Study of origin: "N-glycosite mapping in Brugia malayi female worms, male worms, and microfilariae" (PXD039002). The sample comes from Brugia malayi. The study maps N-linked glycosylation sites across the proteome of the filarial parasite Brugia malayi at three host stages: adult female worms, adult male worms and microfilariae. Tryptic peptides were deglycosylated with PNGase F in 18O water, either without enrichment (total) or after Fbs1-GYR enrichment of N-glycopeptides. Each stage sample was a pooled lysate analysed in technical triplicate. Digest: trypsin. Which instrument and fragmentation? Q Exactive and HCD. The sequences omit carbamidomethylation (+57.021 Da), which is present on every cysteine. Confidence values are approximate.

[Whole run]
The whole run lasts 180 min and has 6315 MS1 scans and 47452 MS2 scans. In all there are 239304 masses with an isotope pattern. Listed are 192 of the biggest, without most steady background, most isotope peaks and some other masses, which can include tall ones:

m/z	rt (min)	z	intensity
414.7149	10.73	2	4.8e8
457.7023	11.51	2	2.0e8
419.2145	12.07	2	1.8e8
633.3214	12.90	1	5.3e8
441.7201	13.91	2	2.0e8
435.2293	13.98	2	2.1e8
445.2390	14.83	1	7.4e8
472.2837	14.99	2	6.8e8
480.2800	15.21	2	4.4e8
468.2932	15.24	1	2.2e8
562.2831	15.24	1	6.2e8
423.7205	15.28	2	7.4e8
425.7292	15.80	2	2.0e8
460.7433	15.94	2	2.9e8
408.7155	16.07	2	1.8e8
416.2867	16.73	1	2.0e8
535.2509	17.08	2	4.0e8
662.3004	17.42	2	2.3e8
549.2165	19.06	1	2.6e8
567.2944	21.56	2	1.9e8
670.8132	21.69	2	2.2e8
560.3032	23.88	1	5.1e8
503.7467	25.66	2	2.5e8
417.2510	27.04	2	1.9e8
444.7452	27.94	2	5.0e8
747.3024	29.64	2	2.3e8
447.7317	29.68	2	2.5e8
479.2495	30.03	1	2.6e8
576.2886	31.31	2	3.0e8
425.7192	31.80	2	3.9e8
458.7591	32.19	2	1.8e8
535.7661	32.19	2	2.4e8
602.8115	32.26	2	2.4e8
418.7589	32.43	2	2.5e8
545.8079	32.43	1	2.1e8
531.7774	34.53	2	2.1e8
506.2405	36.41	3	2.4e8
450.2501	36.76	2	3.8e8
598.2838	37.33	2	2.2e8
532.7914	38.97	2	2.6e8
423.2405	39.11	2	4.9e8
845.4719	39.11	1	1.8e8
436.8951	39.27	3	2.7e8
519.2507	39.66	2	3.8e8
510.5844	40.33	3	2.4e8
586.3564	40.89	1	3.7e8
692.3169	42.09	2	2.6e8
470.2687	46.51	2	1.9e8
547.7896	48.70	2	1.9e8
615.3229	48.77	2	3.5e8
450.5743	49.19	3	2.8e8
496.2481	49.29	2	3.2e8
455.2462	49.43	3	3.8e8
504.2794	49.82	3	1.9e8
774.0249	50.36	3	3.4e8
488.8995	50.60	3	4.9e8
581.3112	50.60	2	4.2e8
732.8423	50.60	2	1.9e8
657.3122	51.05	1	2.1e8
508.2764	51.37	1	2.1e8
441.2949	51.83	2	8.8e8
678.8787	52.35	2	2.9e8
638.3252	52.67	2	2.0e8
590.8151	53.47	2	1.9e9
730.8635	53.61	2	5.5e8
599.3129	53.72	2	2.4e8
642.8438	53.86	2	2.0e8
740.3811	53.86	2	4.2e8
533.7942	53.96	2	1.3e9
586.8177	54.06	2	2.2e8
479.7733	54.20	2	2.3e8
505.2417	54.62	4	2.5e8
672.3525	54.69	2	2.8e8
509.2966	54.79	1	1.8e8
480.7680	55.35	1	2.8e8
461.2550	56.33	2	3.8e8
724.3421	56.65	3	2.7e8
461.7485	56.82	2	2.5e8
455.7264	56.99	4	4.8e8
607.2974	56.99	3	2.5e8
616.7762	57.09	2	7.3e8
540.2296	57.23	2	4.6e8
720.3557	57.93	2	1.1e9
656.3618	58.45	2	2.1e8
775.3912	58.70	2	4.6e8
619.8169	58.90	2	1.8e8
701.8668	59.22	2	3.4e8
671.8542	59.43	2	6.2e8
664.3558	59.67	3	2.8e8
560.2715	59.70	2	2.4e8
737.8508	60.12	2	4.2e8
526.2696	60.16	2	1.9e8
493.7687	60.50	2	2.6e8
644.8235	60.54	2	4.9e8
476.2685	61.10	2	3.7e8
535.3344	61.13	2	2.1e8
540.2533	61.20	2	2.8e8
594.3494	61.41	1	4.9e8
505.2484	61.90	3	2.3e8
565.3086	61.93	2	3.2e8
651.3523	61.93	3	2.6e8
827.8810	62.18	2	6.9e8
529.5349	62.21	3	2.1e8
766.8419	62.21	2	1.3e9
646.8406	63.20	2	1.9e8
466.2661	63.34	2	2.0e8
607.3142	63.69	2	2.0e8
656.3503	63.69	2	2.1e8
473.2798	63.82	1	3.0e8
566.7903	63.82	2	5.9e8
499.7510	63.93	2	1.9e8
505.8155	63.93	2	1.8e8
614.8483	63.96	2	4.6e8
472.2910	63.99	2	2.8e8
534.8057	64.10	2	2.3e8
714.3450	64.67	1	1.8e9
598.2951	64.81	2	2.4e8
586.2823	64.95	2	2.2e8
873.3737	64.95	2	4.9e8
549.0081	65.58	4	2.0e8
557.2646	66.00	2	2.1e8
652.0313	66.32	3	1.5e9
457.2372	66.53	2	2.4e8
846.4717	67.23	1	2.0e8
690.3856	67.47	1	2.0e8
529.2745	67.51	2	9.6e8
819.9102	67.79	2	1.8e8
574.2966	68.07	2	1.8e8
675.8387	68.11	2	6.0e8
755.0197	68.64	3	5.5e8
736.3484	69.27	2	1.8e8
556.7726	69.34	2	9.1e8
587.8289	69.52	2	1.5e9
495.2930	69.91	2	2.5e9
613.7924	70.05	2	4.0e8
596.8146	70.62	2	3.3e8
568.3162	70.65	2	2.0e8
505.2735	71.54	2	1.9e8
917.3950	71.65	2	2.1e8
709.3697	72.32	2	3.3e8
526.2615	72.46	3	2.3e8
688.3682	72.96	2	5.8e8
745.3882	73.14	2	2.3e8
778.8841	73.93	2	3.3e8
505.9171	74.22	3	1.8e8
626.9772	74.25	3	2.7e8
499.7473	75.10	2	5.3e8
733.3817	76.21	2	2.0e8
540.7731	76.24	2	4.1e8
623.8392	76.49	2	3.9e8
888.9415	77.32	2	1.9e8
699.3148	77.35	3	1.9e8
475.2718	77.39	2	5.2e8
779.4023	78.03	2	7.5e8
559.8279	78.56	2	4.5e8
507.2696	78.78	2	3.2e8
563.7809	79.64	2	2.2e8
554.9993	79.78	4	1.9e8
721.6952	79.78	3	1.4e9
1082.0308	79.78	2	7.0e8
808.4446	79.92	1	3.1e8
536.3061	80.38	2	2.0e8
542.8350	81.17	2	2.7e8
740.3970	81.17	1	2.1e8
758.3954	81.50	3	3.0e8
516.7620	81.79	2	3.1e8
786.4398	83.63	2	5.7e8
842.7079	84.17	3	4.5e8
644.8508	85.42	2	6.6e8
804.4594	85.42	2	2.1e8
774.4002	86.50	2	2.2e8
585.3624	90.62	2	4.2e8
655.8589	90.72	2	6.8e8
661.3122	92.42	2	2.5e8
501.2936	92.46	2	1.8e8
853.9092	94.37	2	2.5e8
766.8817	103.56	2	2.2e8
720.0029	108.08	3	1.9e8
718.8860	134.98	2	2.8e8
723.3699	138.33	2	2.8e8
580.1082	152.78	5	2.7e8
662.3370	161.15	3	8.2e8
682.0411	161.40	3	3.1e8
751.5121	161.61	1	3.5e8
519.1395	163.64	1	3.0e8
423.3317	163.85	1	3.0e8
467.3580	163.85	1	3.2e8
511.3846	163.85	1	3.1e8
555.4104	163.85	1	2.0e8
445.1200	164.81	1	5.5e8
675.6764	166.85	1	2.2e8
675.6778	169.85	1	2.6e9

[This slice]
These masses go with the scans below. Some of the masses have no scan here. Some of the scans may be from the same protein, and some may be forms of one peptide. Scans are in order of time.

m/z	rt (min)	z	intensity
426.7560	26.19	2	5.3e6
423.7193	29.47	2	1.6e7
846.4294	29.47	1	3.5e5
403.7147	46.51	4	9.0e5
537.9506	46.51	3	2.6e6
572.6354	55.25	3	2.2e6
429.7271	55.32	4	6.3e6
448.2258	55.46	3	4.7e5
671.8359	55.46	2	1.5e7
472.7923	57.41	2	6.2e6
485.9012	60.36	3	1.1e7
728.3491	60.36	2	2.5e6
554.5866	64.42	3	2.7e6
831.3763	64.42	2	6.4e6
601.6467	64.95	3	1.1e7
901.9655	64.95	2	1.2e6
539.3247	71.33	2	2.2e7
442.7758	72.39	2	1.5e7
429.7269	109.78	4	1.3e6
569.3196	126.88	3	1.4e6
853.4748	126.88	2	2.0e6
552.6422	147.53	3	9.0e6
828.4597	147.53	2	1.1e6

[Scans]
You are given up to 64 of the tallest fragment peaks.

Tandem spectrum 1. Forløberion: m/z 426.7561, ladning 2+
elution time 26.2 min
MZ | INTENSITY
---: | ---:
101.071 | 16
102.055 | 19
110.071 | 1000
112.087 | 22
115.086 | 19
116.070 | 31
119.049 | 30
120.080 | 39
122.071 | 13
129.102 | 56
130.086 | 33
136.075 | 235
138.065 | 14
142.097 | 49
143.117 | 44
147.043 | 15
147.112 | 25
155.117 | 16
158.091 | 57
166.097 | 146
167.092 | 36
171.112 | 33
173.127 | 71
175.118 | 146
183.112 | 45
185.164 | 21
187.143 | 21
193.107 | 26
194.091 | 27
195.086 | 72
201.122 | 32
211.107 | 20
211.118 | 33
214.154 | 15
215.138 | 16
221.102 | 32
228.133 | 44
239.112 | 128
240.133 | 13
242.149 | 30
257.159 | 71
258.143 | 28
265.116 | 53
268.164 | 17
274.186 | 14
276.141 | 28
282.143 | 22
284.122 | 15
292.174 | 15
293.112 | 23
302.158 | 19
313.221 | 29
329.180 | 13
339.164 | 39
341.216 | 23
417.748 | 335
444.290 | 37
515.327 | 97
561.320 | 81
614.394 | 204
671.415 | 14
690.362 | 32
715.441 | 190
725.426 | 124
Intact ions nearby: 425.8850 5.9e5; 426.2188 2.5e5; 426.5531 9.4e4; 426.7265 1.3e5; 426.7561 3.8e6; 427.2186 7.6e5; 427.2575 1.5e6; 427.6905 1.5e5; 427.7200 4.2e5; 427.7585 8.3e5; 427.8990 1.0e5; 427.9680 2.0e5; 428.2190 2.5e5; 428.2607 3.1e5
Explained peaks: 175.118 y1 +R, 274.186 y2 +V, 444.290 y4 +GI, 515.327 y5 +A, 614.394 y6 +V, 715.441 y7 +T, 239.112 b2 +HT, 158.091 y1-17, 257.159 y2-17, 221.102 b2-18, 211.118 a2, 417.748 precursor-18(2+), 143.117 internal VA-28, 171.112 internal VA, 173.127 internal TV-28, 183.112 internal TV-18, 201.122 internal TV, 228.133 internal VAG, 242.149 internal AGI, 329.180 internal TVAG, 341.216 internal VAGI, 110.071 imm(H), 112.087 imm(R-17)
Call: HTVAGIVR
Confidence in the match: confident
Protein: Bm6380 (Bma-mrg-1.2, A0A0K0JMY2)

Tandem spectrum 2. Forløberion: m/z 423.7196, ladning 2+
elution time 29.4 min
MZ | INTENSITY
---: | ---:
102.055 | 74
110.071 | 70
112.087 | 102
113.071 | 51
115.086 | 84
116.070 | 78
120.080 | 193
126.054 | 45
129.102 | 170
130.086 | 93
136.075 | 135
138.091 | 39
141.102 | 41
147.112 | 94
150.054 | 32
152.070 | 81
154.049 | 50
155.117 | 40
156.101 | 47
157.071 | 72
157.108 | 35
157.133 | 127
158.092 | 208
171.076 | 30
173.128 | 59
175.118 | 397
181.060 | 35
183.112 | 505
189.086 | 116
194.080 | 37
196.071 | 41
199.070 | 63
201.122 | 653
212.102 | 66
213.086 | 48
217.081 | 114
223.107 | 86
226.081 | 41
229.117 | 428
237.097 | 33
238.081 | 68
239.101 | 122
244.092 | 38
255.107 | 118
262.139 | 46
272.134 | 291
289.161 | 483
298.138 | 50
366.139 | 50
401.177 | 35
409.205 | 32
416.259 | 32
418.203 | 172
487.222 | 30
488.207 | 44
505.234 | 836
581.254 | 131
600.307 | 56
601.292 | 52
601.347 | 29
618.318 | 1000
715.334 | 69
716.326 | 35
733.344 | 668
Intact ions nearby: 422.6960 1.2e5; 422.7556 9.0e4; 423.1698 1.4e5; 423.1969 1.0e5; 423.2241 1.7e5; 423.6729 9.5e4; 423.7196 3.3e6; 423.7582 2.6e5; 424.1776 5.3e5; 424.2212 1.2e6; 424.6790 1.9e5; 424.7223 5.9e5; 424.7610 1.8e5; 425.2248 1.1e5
Explained peaks: 175.118 y1 +R, 289.161 y2 +N, 418.203 y3 +E, 505.234 y4 +S, 618.318 y5 +L, 733.344 y6 +D, 229.117 b2 +LD, 157.108 y1-18, 158.092 y1-17, 272.134 y2-17, 401.177 y3-17, 487.222 y4-18, 488.207 y4-17, 600.307 y5-18, 601.292 y5-17, 715.334 y6-18, 201.122 a2, 189.086 internal SE-28, 199.070 internal SE-18, 217.081 internal SE, 226.081 internal EN-18, 244.092 internal EN, 102.055 imm(E), 112.087 imm(R-17)
Call: LDLSENR
Confidence in the match: confident
Protein: Bm5853 (Bm5853, A0A1I9GDI3)

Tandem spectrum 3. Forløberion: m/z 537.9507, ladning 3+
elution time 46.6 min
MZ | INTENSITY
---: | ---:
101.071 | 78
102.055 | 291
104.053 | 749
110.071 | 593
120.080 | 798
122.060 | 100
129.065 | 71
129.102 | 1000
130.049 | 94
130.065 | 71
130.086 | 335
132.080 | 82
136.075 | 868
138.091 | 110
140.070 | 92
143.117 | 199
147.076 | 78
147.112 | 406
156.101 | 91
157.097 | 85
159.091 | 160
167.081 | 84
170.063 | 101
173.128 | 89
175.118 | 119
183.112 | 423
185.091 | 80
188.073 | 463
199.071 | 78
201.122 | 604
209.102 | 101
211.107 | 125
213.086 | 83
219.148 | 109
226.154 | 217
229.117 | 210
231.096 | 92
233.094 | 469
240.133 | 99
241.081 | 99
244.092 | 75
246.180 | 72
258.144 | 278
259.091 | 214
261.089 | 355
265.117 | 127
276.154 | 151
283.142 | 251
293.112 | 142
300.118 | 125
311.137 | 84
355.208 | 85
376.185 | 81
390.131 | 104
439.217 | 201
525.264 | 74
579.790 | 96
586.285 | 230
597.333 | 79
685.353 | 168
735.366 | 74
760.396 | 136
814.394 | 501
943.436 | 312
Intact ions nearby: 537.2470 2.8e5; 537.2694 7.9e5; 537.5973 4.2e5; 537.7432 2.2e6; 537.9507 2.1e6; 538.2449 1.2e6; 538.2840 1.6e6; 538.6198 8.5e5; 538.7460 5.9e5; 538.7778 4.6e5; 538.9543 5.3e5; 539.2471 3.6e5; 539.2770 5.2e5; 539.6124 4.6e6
Explained peaks: 147.112 y1 +K, 355.208 y3 +HA, 597.333 y5 +EL, 760.396 y6 +Y, 579.790 y10(2+), 229.117 b2 +EV, 129.102 y1-18, 130.086 y1-17, 211.107 b2-18, 735.366 b7-18, 102.055 a1, 201.122 a2, 300.118 internal PSD, 525.264 internal PKPSD, 110.071 imm(H), 136.075 imm(Y)
Call: EVPKPSDVYELHAK
Confidence in the match: probable
Protein: Bm6380 (Bma-mrg-1.2, A0A0K0JMY2)
Apparently also in the isolation window: MEEVFYEK, charge 2, m/z 537.74; its peaks: 261.089 b2, 276.154 y2, 390.131 b3, 439.217 y3, 586.285 y4, 685.353 y5, 814.394 y6, 943.436 y7

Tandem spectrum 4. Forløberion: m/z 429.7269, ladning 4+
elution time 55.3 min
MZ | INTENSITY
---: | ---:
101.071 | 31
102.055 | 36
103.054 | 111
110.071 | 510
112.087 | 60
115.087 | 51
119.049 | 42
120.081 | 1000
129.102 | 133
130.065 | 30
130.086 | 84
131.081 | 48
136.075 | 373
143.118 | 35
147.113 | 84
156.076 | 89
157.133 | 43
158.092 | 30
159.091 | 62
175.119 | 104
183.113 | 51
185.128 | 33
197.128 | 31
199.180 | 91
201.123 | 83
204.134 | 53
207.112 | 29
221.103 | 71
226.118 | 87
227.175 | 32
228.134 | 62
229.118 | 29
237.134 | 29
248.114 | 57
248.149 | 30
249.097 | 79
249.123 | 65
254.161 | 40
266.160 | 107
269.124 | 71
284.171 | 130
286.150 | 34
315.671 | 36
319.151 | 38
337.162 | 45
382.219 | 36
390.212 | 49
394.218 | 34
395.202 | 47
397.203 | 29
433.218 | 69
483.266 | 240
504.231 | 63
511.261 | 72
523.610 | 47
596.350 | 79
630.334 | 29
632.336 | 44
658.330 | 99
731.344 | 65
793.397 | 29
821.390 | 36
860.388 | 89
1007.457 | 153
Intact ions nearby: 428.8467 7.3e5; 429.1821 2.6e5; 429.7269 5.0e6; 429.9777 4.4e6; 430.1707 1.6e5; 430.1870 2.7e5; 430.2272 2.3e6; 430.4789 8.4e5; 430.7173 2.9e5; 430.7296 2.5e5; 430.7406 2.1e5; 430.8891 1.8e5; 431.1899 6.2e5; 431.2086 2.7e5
Explained peaks: 147.113 y1 +K, 284.171 y2 +H, 483.266 y4 +AQ, 596.350 y5 +L, 523.610 y13(3+), 433.218 b3 +FER, 658.330 b5 +PQ, 821.390 b6 +Y, 1007.457 b8 +AD, 504.231 b8(2+), 129.102 y1-18, 130.086 y1-17, 266.160 y2-18, 394.218 y3-18, 395.202 y3-17, 249.123 a2, 630.334 a5, 793.397 a6, 157.133 internal LA-28, 185.128 internal LA, 199.180 internal LL-28, 201.123 internal DL-28, 226.118 internal PQ, 227.175 internal LL, 229.118 internal DL, 254.161 internal RP, 286.150 internal ER, 337.162 internal AQH, 382.219 internal RPQ, 511.261 internal ERPQ, 101.071 imm(Q), 102.055 imm(E), 110.071 imm(H), 112.087 imm(R-17), 120.081 imm(F), 136.075 imm(Y)
Call: FERPQYADLLAQHK
Confidence in the match: confident
Protein: Bm6380 (Bma-mrg-1.2, A0A0K0JMY2)

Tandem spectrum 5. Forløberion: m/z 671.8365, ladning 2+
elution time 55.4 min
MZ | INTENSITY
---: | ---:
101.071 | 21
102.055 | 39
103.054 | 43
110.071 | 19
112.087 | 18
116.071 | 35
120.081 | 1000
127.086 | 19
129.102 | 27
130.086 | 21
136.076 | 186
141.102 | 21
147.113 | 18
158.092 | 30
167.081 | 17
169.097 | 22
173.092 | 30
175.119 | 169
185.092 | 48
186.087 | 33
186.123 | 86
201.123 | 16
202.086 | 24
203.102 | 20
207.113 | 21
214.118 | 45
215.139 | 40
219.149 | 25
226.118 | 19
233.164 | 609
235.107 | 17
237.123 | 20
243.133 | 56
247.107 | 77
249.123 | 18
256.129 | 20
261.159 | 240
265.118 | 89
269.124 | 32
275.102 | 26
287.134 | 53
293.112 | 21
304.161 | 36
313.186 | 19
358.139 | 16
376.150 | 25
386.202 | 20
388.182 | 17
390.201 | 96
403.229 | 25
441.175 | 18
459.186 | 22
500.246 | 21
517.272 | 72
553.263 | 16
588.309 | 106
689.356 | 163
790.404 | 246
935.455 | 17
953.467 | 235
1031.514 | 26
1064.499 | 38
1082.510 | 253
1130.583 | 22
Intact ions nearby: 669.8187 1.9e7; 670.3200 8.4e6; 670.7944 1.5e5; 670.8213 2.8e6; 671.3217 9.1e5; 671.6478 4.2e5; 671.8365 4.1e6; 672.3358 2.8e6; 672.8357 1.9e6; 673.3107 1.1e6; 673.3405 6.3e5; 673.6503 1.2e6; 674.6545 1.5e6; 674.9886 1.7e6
Explained peaks: 175.119 y1 +R, 304.161 y2 +E, 403.229 y3 +V, 517.272 y4 +N, 588.309 y5 +A, 689.356 y6 +T, 790.404 y7 +T, 953.467 y8 +Y, 1082.510 y9 +E, 261.159 b2 +FL, 390.201 b3 +E, 553.263 b4 +Y, 158.092 y1-17, 287.134 y2-17, 386.202 y3-17, 500.246 y4-17, 935.455 y8-18, 1064.499 y9-18, 233.164 a2, 173.092 internal TA, 185.092 internal TT-18, 186.087 internal AN, 186.123 internal NV-28, 203.102 internal TT, 214.118 internal NV, 215.139 internal LE-28, 237.123 internal YT-28, 243.133 internal LE, 247.107 internal YT-18, 265.118 internal YT, 275.102 internal EY-18, 293.112 internal EY, 388.182 internal TTAN, 102.055 imm(E), 112.087 imm(R-17), 120.081 imm(F), 136.076 imm(Y)
Call: FLEYTTANVER
Confidence in the match: confident
Protein: Bm6380 (Bma-mrg-1.2, A0A0K0JMY2)

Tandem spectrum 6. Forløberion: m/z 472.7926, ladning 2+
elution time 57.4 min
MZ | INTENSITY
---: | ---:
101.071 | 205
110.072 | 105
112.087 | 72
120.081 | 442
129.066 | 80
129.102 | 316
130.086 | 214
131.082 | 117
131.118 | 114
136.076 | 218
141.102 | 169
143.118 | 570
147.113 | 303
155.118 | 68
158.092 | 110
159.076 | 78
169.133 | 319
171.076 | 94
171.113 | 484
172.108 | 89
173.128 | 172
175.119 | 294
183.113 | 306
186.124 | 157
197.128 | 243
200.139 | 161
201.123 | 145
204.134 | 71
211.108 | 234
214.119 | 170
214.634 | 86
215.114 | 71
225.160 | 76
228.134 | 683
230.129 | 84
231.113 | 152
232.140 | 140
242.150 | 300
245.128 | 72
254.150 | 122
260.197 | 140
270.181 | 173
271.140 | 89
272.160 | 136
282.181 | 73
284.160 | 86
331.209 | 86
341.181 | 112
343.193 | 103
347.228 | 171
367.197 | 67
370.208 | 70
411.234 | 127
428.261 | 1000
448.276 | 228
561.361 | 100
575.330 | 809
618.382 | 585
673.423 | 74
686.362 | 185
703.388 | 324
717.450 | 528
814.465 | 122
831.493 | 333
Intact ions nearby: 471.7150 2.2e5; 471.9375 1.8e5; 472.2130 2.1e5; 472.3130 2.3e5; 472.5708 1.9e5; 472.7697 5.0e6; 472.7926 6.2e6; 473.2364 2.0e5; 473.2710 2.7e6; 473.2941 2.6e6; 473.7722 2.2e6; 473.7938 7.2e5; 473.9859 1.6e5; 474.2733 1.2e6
Explained peaks: 147.113 y1 +K, 260.197 y2 +L, 347.228 y3 +S, 448.276 y4 +T, 561.361 y5 +L, 618.382 y6 +G, 717.450 y7 +V, 831.493 y8 +N, 228.134 b2 +IN, 129.102 y1-18, 130.086 y1-17, 814.465 y8-17, 211.108 b2-17, 367.197 b4-17, 200.139 a2, 254.150 internal GLT-18, 270.181 internal VGL, 271.140 internal NVG, 272.160 internal GLT
Call: INVGLTSLK
Confidence in the match: confident
Protein: Bm5853 (Bm5853, A0A1I9GDI3)

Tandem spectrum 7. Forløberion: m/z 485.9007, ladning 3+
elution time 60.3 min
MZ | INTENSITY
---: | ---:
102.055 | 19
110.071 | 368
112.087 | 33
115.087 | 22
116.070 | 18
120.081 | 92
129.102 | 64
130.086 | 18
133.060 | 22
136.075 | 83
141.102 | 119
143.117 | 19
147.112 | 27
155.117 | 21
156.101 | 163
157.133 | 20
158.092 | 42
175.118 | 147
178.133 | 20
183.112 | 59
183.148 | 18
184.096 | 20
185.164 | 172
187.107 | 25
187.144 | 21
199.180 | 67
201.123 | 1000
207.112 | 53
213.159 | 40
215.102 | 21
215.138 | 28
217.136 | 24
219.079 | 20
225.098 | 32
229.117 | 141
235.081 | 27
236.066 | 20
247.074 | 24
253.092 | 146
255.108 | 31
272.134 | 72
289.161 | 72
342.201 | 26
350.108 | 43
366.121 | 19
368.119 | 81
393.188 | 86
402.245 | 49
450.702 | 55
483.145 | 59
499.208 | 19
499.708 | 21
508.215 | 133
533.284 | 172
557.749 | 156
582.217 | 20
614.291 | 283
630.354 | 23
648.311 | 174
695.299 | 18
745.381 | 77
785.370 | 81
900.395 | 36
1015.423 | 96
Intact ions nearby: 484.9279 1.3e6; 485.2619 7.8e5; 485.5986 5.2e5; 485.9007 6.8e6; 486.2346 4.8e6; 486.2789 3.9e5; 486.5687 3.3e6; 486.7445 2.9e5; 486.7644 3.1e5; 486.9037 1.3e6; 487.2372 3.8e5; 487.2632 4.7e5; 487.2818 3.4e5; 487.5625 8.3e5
Explained peaks: 175.118 y1 +R, 289.161 y2 +N, 402.245 y3 +I, 533.284 y4 +M, 648.311 y5 +D, 785.370 y6 +H, 393.188 y6(2+), 900.395 y7 +D, 450.702 y7(2+), 1015.423 y8 +D, 508.215 y8(2+), 557.749 y9(2+) +V, 614.291 y10(2+) +L, 229.117 b2 +DI, 342.201 b3 +L, 158.092 y1-17, 272.134 y2-17, 499.208 y8-18(2+), 201.123 a2, 185.164 internal LV-28, 187.107 internal VD-28, 213.159 internal LV, 215.102 internal VD, 219.079 internal DM-28, 225.098 internal DH-28, 247.074 internal DM, 253.092 internal DH, 368.119 internal DDH, 483.145 internal DDHD, 110.071 imm(H), 112.087 imm(R-17), 499.708 y8-18(2+) isotope
Call: DILVDDHDMINR
Confidence in the match: confident
Protein: Bm6380 (Bma-mrg-1.2, A0A0K0JMY2)

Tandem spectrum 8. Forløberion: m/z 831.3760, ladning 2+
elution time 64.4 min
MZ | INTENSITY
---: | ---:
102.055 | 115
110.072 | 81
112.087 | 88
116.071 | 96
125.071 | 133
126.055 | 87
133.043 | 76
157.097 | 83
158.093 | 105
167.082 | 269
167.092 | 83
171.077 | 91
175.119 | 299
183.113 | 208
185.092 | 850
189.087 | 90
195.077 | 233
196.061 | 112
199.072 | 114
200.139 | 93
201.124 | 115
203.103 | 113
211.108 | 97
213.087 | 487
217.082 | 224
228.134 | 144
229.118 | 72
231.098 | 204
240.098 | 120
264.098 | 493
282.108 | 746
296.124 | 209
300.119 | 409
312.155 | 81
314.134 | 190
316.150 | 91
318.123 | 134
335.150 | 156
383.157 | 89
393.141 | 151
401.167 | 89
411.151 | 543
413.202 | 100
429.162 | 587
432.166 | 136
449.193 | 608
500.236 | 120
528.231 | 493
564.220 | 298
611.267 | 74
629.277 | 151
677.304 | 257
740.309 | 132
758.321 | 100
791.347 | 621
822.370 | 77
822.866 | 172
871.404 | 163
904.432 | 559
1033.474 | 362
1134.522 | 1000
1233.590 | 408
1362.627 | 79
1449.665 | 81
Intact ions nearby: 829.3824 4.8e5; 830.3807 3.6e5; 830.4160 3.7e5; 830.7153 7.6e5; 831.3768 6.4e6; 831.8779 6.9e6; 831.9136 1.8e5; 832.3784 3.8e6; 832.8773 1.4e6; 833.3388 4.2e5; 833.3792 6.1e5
Explained peaks: 175.119 y1 +R, 335.150 y2 +C, 449.193 y3 +N, 564.220 y4 +D, 677.304 y5 +L, 791.347 y6 +N, 904.432 y7 +L, 1033.474 y8 +E, 1134.522 y9 +T, 1233.590 y10 +V, 1362.627 y11 +E, 1449.665 y12 +S, 213.087 b2 +DP, 300.119 b3 +S, 429.162 b4 +E, 528.231 b5 +V, 629.277 b6 +T, 758.321 b7 +E, 871.404 b8 +L, 158.093 y1-17, 318.123 y2-17, 432.166 y3-17, 195.077 b2-18, 282.108 b3-18, 411.151 b4-18, 611.267 b6-18, 740.309 b7-18, 185.092 a2, 401.167 a4, 500.236 a5, 822.370 precursor-18(2+), 822.866 precursor-17(2+), 183.113 internal VT-18, 189.087 internal SE-28, 199.072 internal SE-18, 200.139 internal LN-28, 201.124 internal VT, 203.103 internal TE-28, 211.108 internal EV-18, 217.082 internal SE, 228.134 internal LN, 229.118 internal EV, 231.098 internal TE, 296.124 internal PSE-18, 314.134 internal PSE, 316.150 internal SEV, 413.202 internal PSEV, 102.055 imm(E), 112.087 imm(R-17), 133.043 imm(C(cam))
Call: DPSEVTELNLDNCR
Confidence in the match: confident
Protein: Bm5853 (Bm5853, A0A1I9GDI3)

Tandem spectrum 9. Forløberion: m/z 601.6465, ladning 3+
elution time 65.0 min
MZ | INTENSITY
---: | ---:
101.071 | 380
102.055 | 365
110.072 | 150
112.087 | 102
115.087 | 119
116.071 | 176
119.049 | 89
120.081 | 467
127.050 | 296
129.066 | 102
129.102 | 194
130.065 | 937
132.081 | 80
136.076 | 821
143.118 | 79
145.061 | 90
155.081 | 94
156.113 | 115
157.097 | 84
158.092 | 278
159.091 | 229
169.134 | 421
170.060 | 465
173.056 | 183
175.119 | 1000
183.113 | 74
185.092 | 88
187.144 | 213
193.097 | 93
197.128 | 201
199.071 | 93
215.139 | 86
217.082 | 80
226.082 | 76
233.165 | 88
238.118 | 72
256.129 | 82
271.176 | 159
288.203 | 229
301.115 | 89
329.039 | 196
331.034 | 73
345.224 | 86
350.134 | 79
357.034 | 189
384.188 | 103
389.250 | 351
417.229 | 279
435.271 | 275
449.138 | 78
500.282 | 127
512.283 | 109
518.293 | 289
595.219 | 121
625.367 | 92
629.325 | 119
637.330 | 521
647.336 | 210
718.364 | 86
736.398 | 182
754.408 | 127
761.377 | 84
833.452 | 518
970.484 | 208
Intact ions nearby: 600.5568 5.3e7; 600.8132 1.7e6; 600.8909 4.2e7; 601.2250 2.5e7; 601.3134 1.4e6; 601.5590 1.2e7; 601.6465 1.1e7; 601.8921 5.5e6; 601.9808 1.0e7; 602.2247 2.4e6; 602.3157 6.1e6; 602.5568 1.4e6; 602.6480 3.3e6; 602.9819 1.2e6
Explained peaks: 175.119 y1 +R, 288.203 y2 +I, 435.271 y3 +F, 637.330 y5 +SD, 736.398 y6 +V, 833.452 y7 +P, 417.229 y7(2+), 512.283 b5, 625.367 b6 +L, 754.408 b7 +E, 970.484 b9 +SE, 158.092 y1-17, 271.176 y2-17, 238.118 internal PGT-18, 256.129 internal PGT, 350.134 internal SDF, 384.188 internal PGTQ, 101.071 imm(Q), 102.055 imm(E), 112.087 imm(R-17), 120.081 imm(F)
Call: KPGTQLESEPVSDFIR
Confidence in the match: confident
Protein: Bm6380 (Bma-mrg-1.2, A0A0K0JMY2)

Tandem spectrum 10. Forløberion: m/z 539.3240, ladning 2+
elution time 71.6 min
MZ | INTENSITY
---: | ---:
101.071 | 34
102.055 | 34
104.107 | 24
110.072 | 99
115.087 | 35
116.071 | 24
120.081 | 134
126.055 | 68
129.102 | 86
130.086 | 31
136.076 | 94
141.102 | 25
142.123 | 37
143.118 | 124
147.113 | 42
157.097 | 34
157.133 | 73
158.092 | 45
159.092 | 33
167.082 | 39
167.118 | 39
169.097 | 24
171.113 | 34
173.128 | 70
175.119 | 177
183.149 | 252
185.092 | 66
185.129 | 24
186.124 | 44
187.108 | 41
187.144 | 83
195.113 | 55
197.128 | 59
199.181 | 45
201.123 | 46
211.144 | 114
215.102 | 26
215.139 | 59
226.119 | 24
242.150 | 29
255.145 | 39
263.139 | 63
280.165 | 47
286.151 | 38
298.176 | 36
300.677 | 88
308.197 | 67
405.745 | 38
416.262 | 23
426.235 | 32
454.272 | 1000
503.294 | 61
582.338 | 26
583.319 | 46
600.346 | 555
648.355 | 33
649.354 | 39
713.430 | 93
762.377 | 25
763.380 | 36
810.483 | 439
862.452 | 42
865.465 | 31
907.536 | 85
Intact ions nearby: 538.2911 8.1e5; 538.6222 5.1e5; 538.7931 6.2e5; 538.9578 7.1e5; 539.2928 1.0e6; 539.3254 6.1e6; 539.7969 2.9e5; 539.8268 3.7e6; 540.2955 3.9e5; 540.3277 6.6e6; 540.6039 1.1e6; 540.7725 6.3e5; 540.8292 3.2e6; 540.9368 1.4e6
Explained peaks: 175.119 y1 +R, 416.262 y3 +LQ, 503.294 y4 +S, 600.346 y5 +P, 300.677 y5(2+), 713.430 y6 +L, 810.483 y7 +P, 405.745 y7(2+), 907.536 y8 +P, 454.272 y8(2+), 171.113 b2 +GL, 158.092 y1-17, 286.151 y2-17, 582.338 y5-18, 583.319 y5-17, 143.118 a2, 157.097 internal PS-28, 167.082 internal PS-18, 167.118 internal PP-28, 173.128 internal SL-28, 183.149 internal LP-28, 185.092 internal PS, 195.113 internal PP, 201.123 internal SL, 211.144 internal LP, 242.150 internal LQ, 280.165 internal LPS-18, 298.176 internal LPS, 308.197 internal LPP, 426.235 internal PSLQ, 101.071 imm(Q)
Call: GLPPLPSLQR
Confidence in the match: confident
Protein: Bm5853 (Bm5853, A0A1I9GDI3)

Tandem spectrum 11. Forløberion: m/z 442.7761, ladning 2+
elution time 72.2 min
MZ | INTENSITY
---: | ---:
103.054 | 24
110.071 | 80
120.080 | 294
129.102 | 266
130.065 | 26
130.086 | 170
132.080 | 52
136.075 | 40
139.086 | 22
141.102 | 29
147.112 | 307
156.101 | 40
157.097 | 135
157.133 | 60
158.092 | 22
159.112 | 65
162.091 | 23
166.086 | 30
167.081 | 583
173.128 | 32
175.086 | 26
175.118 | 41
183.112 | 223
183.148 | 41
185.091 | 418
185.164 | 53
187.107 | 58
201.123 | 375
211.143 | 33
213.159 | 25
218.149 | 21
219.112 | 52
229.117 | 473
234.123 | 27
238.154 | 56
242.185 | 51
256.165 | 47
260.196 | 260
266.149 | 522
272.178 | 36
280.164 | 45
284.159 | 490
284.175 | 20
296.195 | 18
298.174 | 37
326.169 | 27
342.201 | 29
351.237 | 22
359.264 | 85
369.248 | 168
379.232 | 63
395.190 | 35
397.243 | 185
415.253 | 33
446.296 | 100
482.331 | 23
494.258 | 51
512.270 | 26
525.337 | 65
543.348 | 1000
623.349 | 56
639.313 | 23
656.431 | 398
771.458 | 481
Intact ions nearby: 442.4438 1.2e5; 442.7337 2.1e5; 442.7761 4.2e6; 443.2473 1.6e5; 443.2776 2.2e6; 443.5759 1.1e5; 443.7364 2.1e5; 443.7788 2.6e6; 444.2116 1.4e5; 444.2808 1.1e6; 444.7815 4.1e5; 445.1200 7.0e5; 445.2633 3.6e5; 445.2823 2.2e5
Explained peaks: 147.112 y1 +K, 260.196 y2 +L, 359.264 y3 +V, 446.296 y4 +S, 543.348 y5 +P, 272.178 y5(2+), 656.431 y6 +I, 771.458 y7 +D, 229.117 b2 +ID, 342.201 b3 +I, 129.102 y1-18, 130.086 y1-17, 242.185 y2-18, 525.337 y5-18, 201.123 a2, 157.097 internal PS-28, 159.112 internal SV-28, 167.081 internal PS-18, 183.148 internal IP-28, 185.091 internal PS, 185.164 internal VL-28, 187.107 internal SV, 211.143 internal IP, 213.159 internal VL, 266.149 internal PSV-18, 280.164 internal IPS-18, 284.159 internal PSV, 298.174 internal IPS, 326.169 internal DIP, 397.243 internal IPSV
Call: IDIPSVLK
Confidence in the match: confident
Protein: Bm6380 (Bma-mrg-1.2, A0A0K0JMY2)

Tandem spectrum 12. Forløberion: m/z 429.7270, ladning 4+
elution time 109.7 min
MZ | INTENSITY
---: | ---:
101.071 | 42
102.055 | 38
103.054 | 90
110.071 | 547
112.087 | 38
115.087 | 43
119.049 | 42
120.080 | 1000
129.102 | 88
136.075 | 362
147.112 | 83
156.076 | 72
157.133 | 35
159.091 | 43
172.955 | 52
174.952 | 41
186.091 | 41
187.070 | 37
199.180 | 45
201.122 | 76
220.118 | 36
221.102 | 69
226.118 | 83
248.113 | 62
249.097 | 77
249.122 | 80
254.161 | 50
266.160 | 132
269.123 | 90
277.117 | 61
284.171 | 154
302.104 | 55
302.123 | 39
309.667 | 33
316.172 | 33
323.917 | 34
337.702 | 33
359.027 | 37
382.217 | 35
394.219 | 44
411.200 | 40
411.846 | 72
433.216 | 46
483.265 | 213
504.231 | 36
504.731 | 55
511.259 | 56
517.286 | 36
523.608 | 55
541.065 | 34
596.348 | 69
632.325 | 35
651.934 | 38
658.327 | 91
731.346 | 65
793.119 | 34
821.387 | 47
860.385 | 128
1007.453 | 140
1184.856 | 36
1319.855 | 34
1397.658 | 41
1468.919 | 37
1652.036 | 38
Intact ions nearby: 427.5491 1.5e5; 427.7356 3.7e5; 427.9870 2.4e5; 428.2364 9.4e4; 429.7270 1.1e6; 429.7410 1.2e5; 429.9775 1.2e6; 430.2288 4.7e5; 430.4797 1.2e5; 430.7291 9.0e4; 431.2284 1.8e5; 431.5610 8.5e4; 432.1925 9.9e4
Same precursor as scan 4, but 54 min later. Shared peaks include scan 4's b6, b8, b8(2+), y1, y2, y4, y5 and y13(3+).
Explained peaks: 147.112 y1 +K, 284.171 y2 +H, 483.265 y4 +AQ, 596.348 y5 +L, 523.608 y13(3+), 277.117 b2 +FE, 433.216 b3 +R, 658.327 b5 +PQ, 821.387 b6 +Y, 411.200 b6(2+), 1007.453 b8 +AD, 504.231 b8(2+), 129.102 y1-18, 266.160 y2-18, 394.219 y3-18, 249.122 a2, 187.070 internal AD, 226.118 internal PQ, 254.161 internal RP, 382.217 internal RPQ, 511.259 internal ERPQ, 101.071 imm(Q), 102.055 imm(E), 110.071 imm(H), 112.087 imm(R-17), 120.080 imm(F), 136.075 imm(Y)
Call: FERPQYADLLAQHK
Confidence in the match: confident
Protein: Bm6380 (Bma-mrg-1.2, A0A0K0JMY2)

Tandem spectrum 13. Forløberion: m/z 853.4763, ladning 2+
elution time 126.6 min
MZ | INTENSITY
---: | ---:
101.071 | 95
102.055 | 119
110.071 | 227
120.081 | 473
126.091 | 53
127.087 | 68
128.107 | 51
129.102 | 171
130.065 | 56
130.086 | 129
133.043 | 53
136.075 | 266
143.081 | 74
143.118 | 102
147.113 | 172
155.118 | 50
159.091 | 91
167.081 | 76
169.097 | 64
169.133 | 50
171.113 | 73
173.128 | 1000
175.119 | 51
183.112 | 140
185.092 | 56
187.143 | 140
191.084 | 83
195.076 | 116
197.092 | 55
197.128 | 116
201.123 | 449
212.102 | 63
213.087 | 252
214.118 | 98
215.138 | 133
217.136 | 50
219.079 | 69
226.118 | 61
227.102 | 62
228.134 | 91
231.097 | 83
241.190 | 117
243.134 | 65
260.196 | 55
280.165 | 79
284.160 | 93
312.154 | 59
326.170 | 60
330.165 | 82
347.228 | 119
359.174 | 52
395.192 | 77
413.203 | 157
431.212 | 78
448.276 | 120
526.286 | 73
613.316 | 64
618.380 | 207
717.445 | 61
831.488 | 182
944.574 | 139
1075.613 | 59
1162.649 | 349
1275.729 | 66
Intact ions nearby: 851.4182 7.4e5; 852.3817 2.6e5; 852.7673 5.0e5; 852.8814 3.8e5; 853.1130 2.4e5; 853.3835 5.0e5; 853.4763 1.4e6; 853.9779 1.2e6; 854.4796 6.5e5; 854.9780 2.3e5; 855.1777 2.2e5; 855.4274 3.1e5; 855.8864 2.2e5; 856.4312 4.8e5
Relative to scan 6, the neutral mass is about 761.37 Da heavier. The peaks in common include that scan's y1, y2, y3, y4, y6, y7 and y8.
Explained peaks: 147.113 y1 +K, 260.196 y2 +L, 347.228 y3 +S, 448.276 y4 +T, 618.380 y6 +GL, 717.445 y7 +V, 831.488 y8 +N, 944.574 y9 +I, 1075.613 y10 +M, 1162.649 y11 +S, 1275.729 y12 +L, 201.123 b2 +SL, 330.165 b3 +E, 431.212 b4 +T, 129.102 y1-18, 130.086 y1-17, 183.112 b2-18, 312.154 b3-18, 413.203 b4-18, 526.286 b5-18, 613.316 b6-18, 173.128 a2, 143.118 internal GL-28, 171.113 internal GL, 187.143 internal TL-28, 191.084 internal SM-28, 197.128 internal TL-18, 213.087 internal ET-18, 214.118 internal NV, 215.138 internal TL, 219.079 internal SM, 228.134 internal IN, 231.097 internal ET, 243.134 internal LE, 359.174 internal MIN, 102.055 imm(E)
Call: SLETLSMINVGLTSLK
Confidence in the match: confident
Protein: Bm5853 (Bm5853, A0A1I9GDI3)

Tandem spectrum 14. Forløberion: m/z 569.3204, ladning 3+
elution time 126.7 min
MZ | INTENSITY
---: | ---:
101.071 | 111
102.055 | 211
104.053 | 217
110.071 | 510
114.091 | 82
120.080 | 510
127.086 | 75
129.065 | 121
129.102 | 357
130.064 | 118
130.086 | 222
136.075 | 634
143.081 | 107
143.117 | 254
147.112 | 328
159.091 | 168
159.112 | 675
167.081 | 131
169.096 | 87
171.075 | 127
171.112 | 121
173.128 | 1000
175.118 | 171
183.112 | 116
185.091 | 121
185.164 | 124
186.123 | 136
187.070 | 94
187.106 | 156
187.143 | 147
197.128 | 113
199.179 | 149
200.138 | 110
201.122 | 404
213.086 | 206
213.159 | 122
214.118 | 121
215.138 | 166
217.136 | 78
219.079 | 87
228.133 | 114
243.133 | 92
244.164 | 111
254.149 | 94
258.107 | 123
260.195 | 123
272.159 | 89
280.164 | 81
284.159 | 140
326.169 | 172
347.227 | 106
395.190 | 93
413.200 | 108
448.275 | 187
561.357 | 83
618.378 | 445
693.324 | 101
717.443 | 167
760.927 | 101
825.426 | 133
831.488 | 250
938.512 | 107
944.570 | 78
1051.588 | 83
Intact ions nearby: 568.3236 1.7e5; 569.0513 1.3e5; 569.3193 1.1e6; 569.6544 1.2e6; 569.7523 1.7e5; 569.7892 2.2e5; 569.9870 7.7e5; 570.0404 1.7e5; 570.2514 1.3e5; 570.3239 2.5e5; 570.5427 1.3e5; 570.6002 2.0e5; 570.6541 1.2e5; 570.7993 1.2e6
The same neutral mass as scan 13, at another charge and at about the same time. Recurring here: scan 13's y1, y2, y3, y4, y6, y7, y8 and y9.
Explained peaks: 147.112 y1 +K, 260.195 y2 +L, 347.227 y3 +S, 448.275 y4 +T, 561.357 y5 +L, 618.378 y6 +G, 717.443 y7 +V, 831.488 y8 +N, 944.570 y9 +I, 201.122 b2 +SL, 129.102 y1-18, 130.086 y1-17, 183.112 b2-18, 413.200 b4-18, 173.128 a2, 254.149 internal GLT-18, 272.159 internal GLT, 102.055 imm(E), 104.053 imm(M)
Call: SLETLSMINVGLTSLK
Confidence in the match: confident
Protein: Bm5853 (Bm5853, A0A1I9GDI3)

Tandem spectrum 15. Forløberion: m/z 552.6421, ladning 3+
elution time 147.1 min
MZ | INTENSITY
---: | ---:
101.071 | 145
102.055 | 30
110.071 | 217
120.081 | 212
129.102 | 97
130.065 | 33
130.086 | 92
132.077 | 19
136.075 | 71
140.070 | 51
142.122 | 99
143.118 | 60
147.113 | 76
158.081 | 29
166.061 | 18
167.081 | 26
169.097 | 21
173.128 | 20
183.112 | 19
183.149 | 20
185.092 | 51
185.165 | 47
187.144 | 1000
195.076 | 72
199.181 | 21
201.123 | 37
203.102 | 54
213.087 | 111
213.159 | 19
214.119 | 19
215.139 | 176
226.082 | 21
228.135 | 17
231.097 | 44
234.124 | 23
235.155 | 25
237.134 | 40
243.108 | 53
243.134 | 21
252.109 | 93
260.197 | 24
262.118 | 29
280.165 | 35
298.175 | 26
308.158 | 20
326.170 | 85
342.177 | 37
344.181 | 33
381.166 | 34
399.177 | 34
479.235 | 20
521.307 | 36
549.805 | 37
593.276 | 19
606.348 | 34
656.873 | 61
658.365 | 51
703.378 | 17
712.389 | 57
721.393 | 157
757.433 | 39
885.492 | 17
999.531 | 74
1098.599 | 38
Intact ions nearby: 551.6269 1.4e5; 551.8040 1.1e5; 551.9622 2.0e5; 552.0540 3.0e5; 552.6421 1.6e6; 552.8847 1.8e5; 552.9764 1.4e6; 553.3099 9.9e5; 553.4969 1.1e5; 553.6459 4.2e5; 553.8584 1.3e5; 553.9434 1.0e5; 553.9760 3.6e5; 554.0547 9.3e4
Explained peaks: 147.113 y1 +K, 260.197 y2 +L, 521.307 y4 +NF, 658.365 y5 +H, 757.433 y6 +V, 885.492 y7 +Q, 999.531 y8 +N, 1098.599 y9 +V, 549.805 y9(2+), 606.348 y10(2+) +I, 656.873 y11(2+) +T, 721.393 y12(2+) +E, 215.139 b2 +TI, 344.181 b3 +E, 129.102 y1-18, 130.086 y1-17, 712.389 y12-18(2+), 326.170 b3-18, 187.144 a2, 185.165 internal IV-28, 203.102 internal ET-28, 213.087 internal ET-18, 213.159 internal IV, 214.119 internal VN, 228.135 internal QV, 231.097 internal ET, 234.124 internal NF-28, 237.134 internal VH, 243.108 internal NQ, 243.134 internal IE, 252.109 internal HN, 262.118 internal NF, 342.177 internal VNQ, 399.177 internal HNF, 479.235 internal NQVH, 101.071 imm(Q), 102.055 imm(E), 110.071 imm(H), 120.081 imm(F)
Call: TIETIVNQVHNFLK
Confidence in the match: confident
Protein: Bm6380 (Bma-mrg-1.2, A0A0K0JMY2)

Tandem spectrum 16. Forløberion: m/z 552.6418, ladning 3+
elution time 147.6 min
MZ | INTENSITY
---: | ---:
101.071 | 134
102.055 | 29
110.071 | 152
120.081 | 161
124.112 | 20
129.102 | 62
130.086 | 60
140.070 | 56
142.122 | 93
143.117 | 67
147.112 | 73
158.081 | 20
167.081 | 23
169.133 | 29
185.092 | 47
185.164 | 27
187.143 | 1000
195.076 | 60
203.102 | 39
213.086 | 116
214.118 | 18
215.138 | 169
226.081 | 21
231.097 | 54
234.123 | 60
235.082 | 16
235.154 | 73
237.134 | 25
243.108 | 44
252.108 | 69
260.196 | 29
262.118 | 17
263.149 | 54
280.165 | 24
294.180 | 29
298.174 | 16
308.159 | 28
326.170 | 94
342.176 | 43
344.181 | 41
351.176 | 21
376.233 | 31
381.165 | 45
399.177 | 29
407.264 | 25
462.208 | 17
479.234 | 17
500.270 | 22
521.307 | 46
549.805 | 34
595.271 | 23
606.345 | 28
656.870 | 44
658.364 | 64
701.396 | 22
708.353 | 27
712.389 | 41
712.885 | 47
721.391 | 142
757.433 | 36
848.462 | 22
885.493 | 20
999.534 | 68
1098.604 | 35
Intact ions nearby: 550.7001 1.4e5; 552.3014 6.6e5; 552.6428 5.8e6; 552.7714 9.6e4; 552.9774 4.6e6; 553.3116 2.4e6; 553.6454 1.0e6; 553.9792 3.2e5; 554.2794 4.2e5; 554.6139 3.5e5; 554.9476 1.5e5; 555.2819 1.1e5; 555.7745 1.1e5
Same precursor as scan 15. Shared peaks include that scan's y6, y7, y8, y9, y9(2+), y10(2+), y11(2+) and y12(2+).
Explained peaks: 147.112 y1 +K, 260.196 y2 +L, 407.264 y3 +F, 521.307 y4 +N, 658.364 y5 +H, 757.433 y6 +V, 885.493 y7 +Q, 999.534 y8 +N, 500.270 y8(2+), 1098.604 y9 +V, 549.805 y9(2+), 606.345 y10(2+) +I, 656.870 y11(2+) +T, 721.391 y12(2+) +E, 215.138 b2 +TI, 344.181 b3 +E, 129.102 y1-18, 130.086 y1-17, 712.389 y12-18(2+), 326.170 b3-18, 187.143 a2, 203.102 internal ET-28, 213.086 internal ET-18, 214.118 internal VN, 231.097 internal ET, 234.123 internal NF-28, 237.134 internal VH, 243.108 internal NQ, 252.108 internal HN, 262.118 internal NF, 342.176 internal VNQ, 351.176 internal VHN, 399.177 internal HNF, 479.234 internal NQVH, 101.071 imm(Q), 102.055 imm(E), 110.071 imm(H), 120.081 imm(F), 712.885 y12-18(2+) isotope
Call: TIETIVNQVHNFLK
Confidence in the match: confident
Protein: Bm6380 (Bma-mrg-1.2, A0A0K0JMY2)

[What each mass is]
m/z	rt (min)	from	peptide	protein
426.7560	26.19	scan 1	HTVAGIVR	Bma-mrg-1.2
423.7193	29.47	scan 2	LDLSENR	Bm5853 (A0A1I9GDI3)
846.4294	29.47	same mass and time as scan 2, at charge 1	LDLSENR	Bm5853 (A0A1I9GDI3)
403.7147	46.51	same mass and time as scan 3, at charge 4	EVPKPSDVYELHAK	Bma-mrg-1.2
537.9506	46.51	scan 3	EVPKPSDVYELHAK	Bma-mrg-1.2
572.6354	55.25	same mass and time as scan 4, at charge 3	FERPQYADLLAQHK	Bma-mrg-1.2
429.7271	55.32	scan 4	FERPQYADLLAQHK	Bma-mrg-1.2
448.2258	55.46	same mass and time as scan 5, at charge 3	FLEYTTANVER	Bma-mrg-1.2
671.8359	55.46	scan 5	FLEYTTANVER	Bma-mrg-1.2
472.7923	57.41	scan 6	INVGLTSLK	Bm5853 (A0A1I9GDI3)
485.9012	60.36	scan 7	DILVDDHDMINR	Bma-mrg-1.2
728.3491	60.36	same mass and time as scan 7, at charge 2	DILVDDHDMINR	Bma-mrg-1.2
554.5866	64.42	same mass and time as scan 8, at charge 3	DPSEVTELNLDNCR	Bm5853 (A0A1I9GDI3)
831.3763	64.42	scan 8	DPSEVTELNLDNCR	Bm5853 (A0A1I9GDI3)
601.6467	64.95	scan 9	KPGTQLESEPVSDFIR	Bma-mrg-1.2
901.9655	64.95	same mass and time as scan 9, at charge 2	KPGTQLESEPVSDFIR	Bma-mrg-1.2
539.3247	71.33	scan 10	GLPPLPSLQR	Bm5853 (A0A1I9GDI3)
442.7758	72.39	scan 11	IDIPSVLK	Bma-mrg-1.2
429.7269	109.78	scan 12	FERPQYADLLAQHK	Bma-mrg-1.2
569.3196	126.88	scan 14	SLETLSMINVGLTSLK	Bm5853 (A0A1I9GDI3)
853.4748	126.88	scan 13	SLETLSMINVGLTSLK	Bm5853 (A0A1I9GDI3)
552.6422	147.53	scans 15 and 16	TIETIVNQVHNFLK	Bma-mrg-1.2
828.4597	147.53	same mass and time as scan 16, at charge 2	TIETIVNQVHNFLK	Bma-mrg-1.2

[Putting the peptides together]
- Scans 1, 3, 4, 5, 7, 9, 11, 12, 15 and 16: 8 peptides of Bm6380 (Bma-mrg-1.2, A0A0K0JMY2). These scans cover residues 16-29, 81-91, 156-171, 177-196, 207-214, 271-284 and 346-359 of its 389 residues.
- Scans 2, 6, 8, 10, 13 and 14: 5 peptides of Bm5853 (Bm5853, A0A1I9GDI3). These scans cover residues 44-57 and 70-102 of its 279 residues.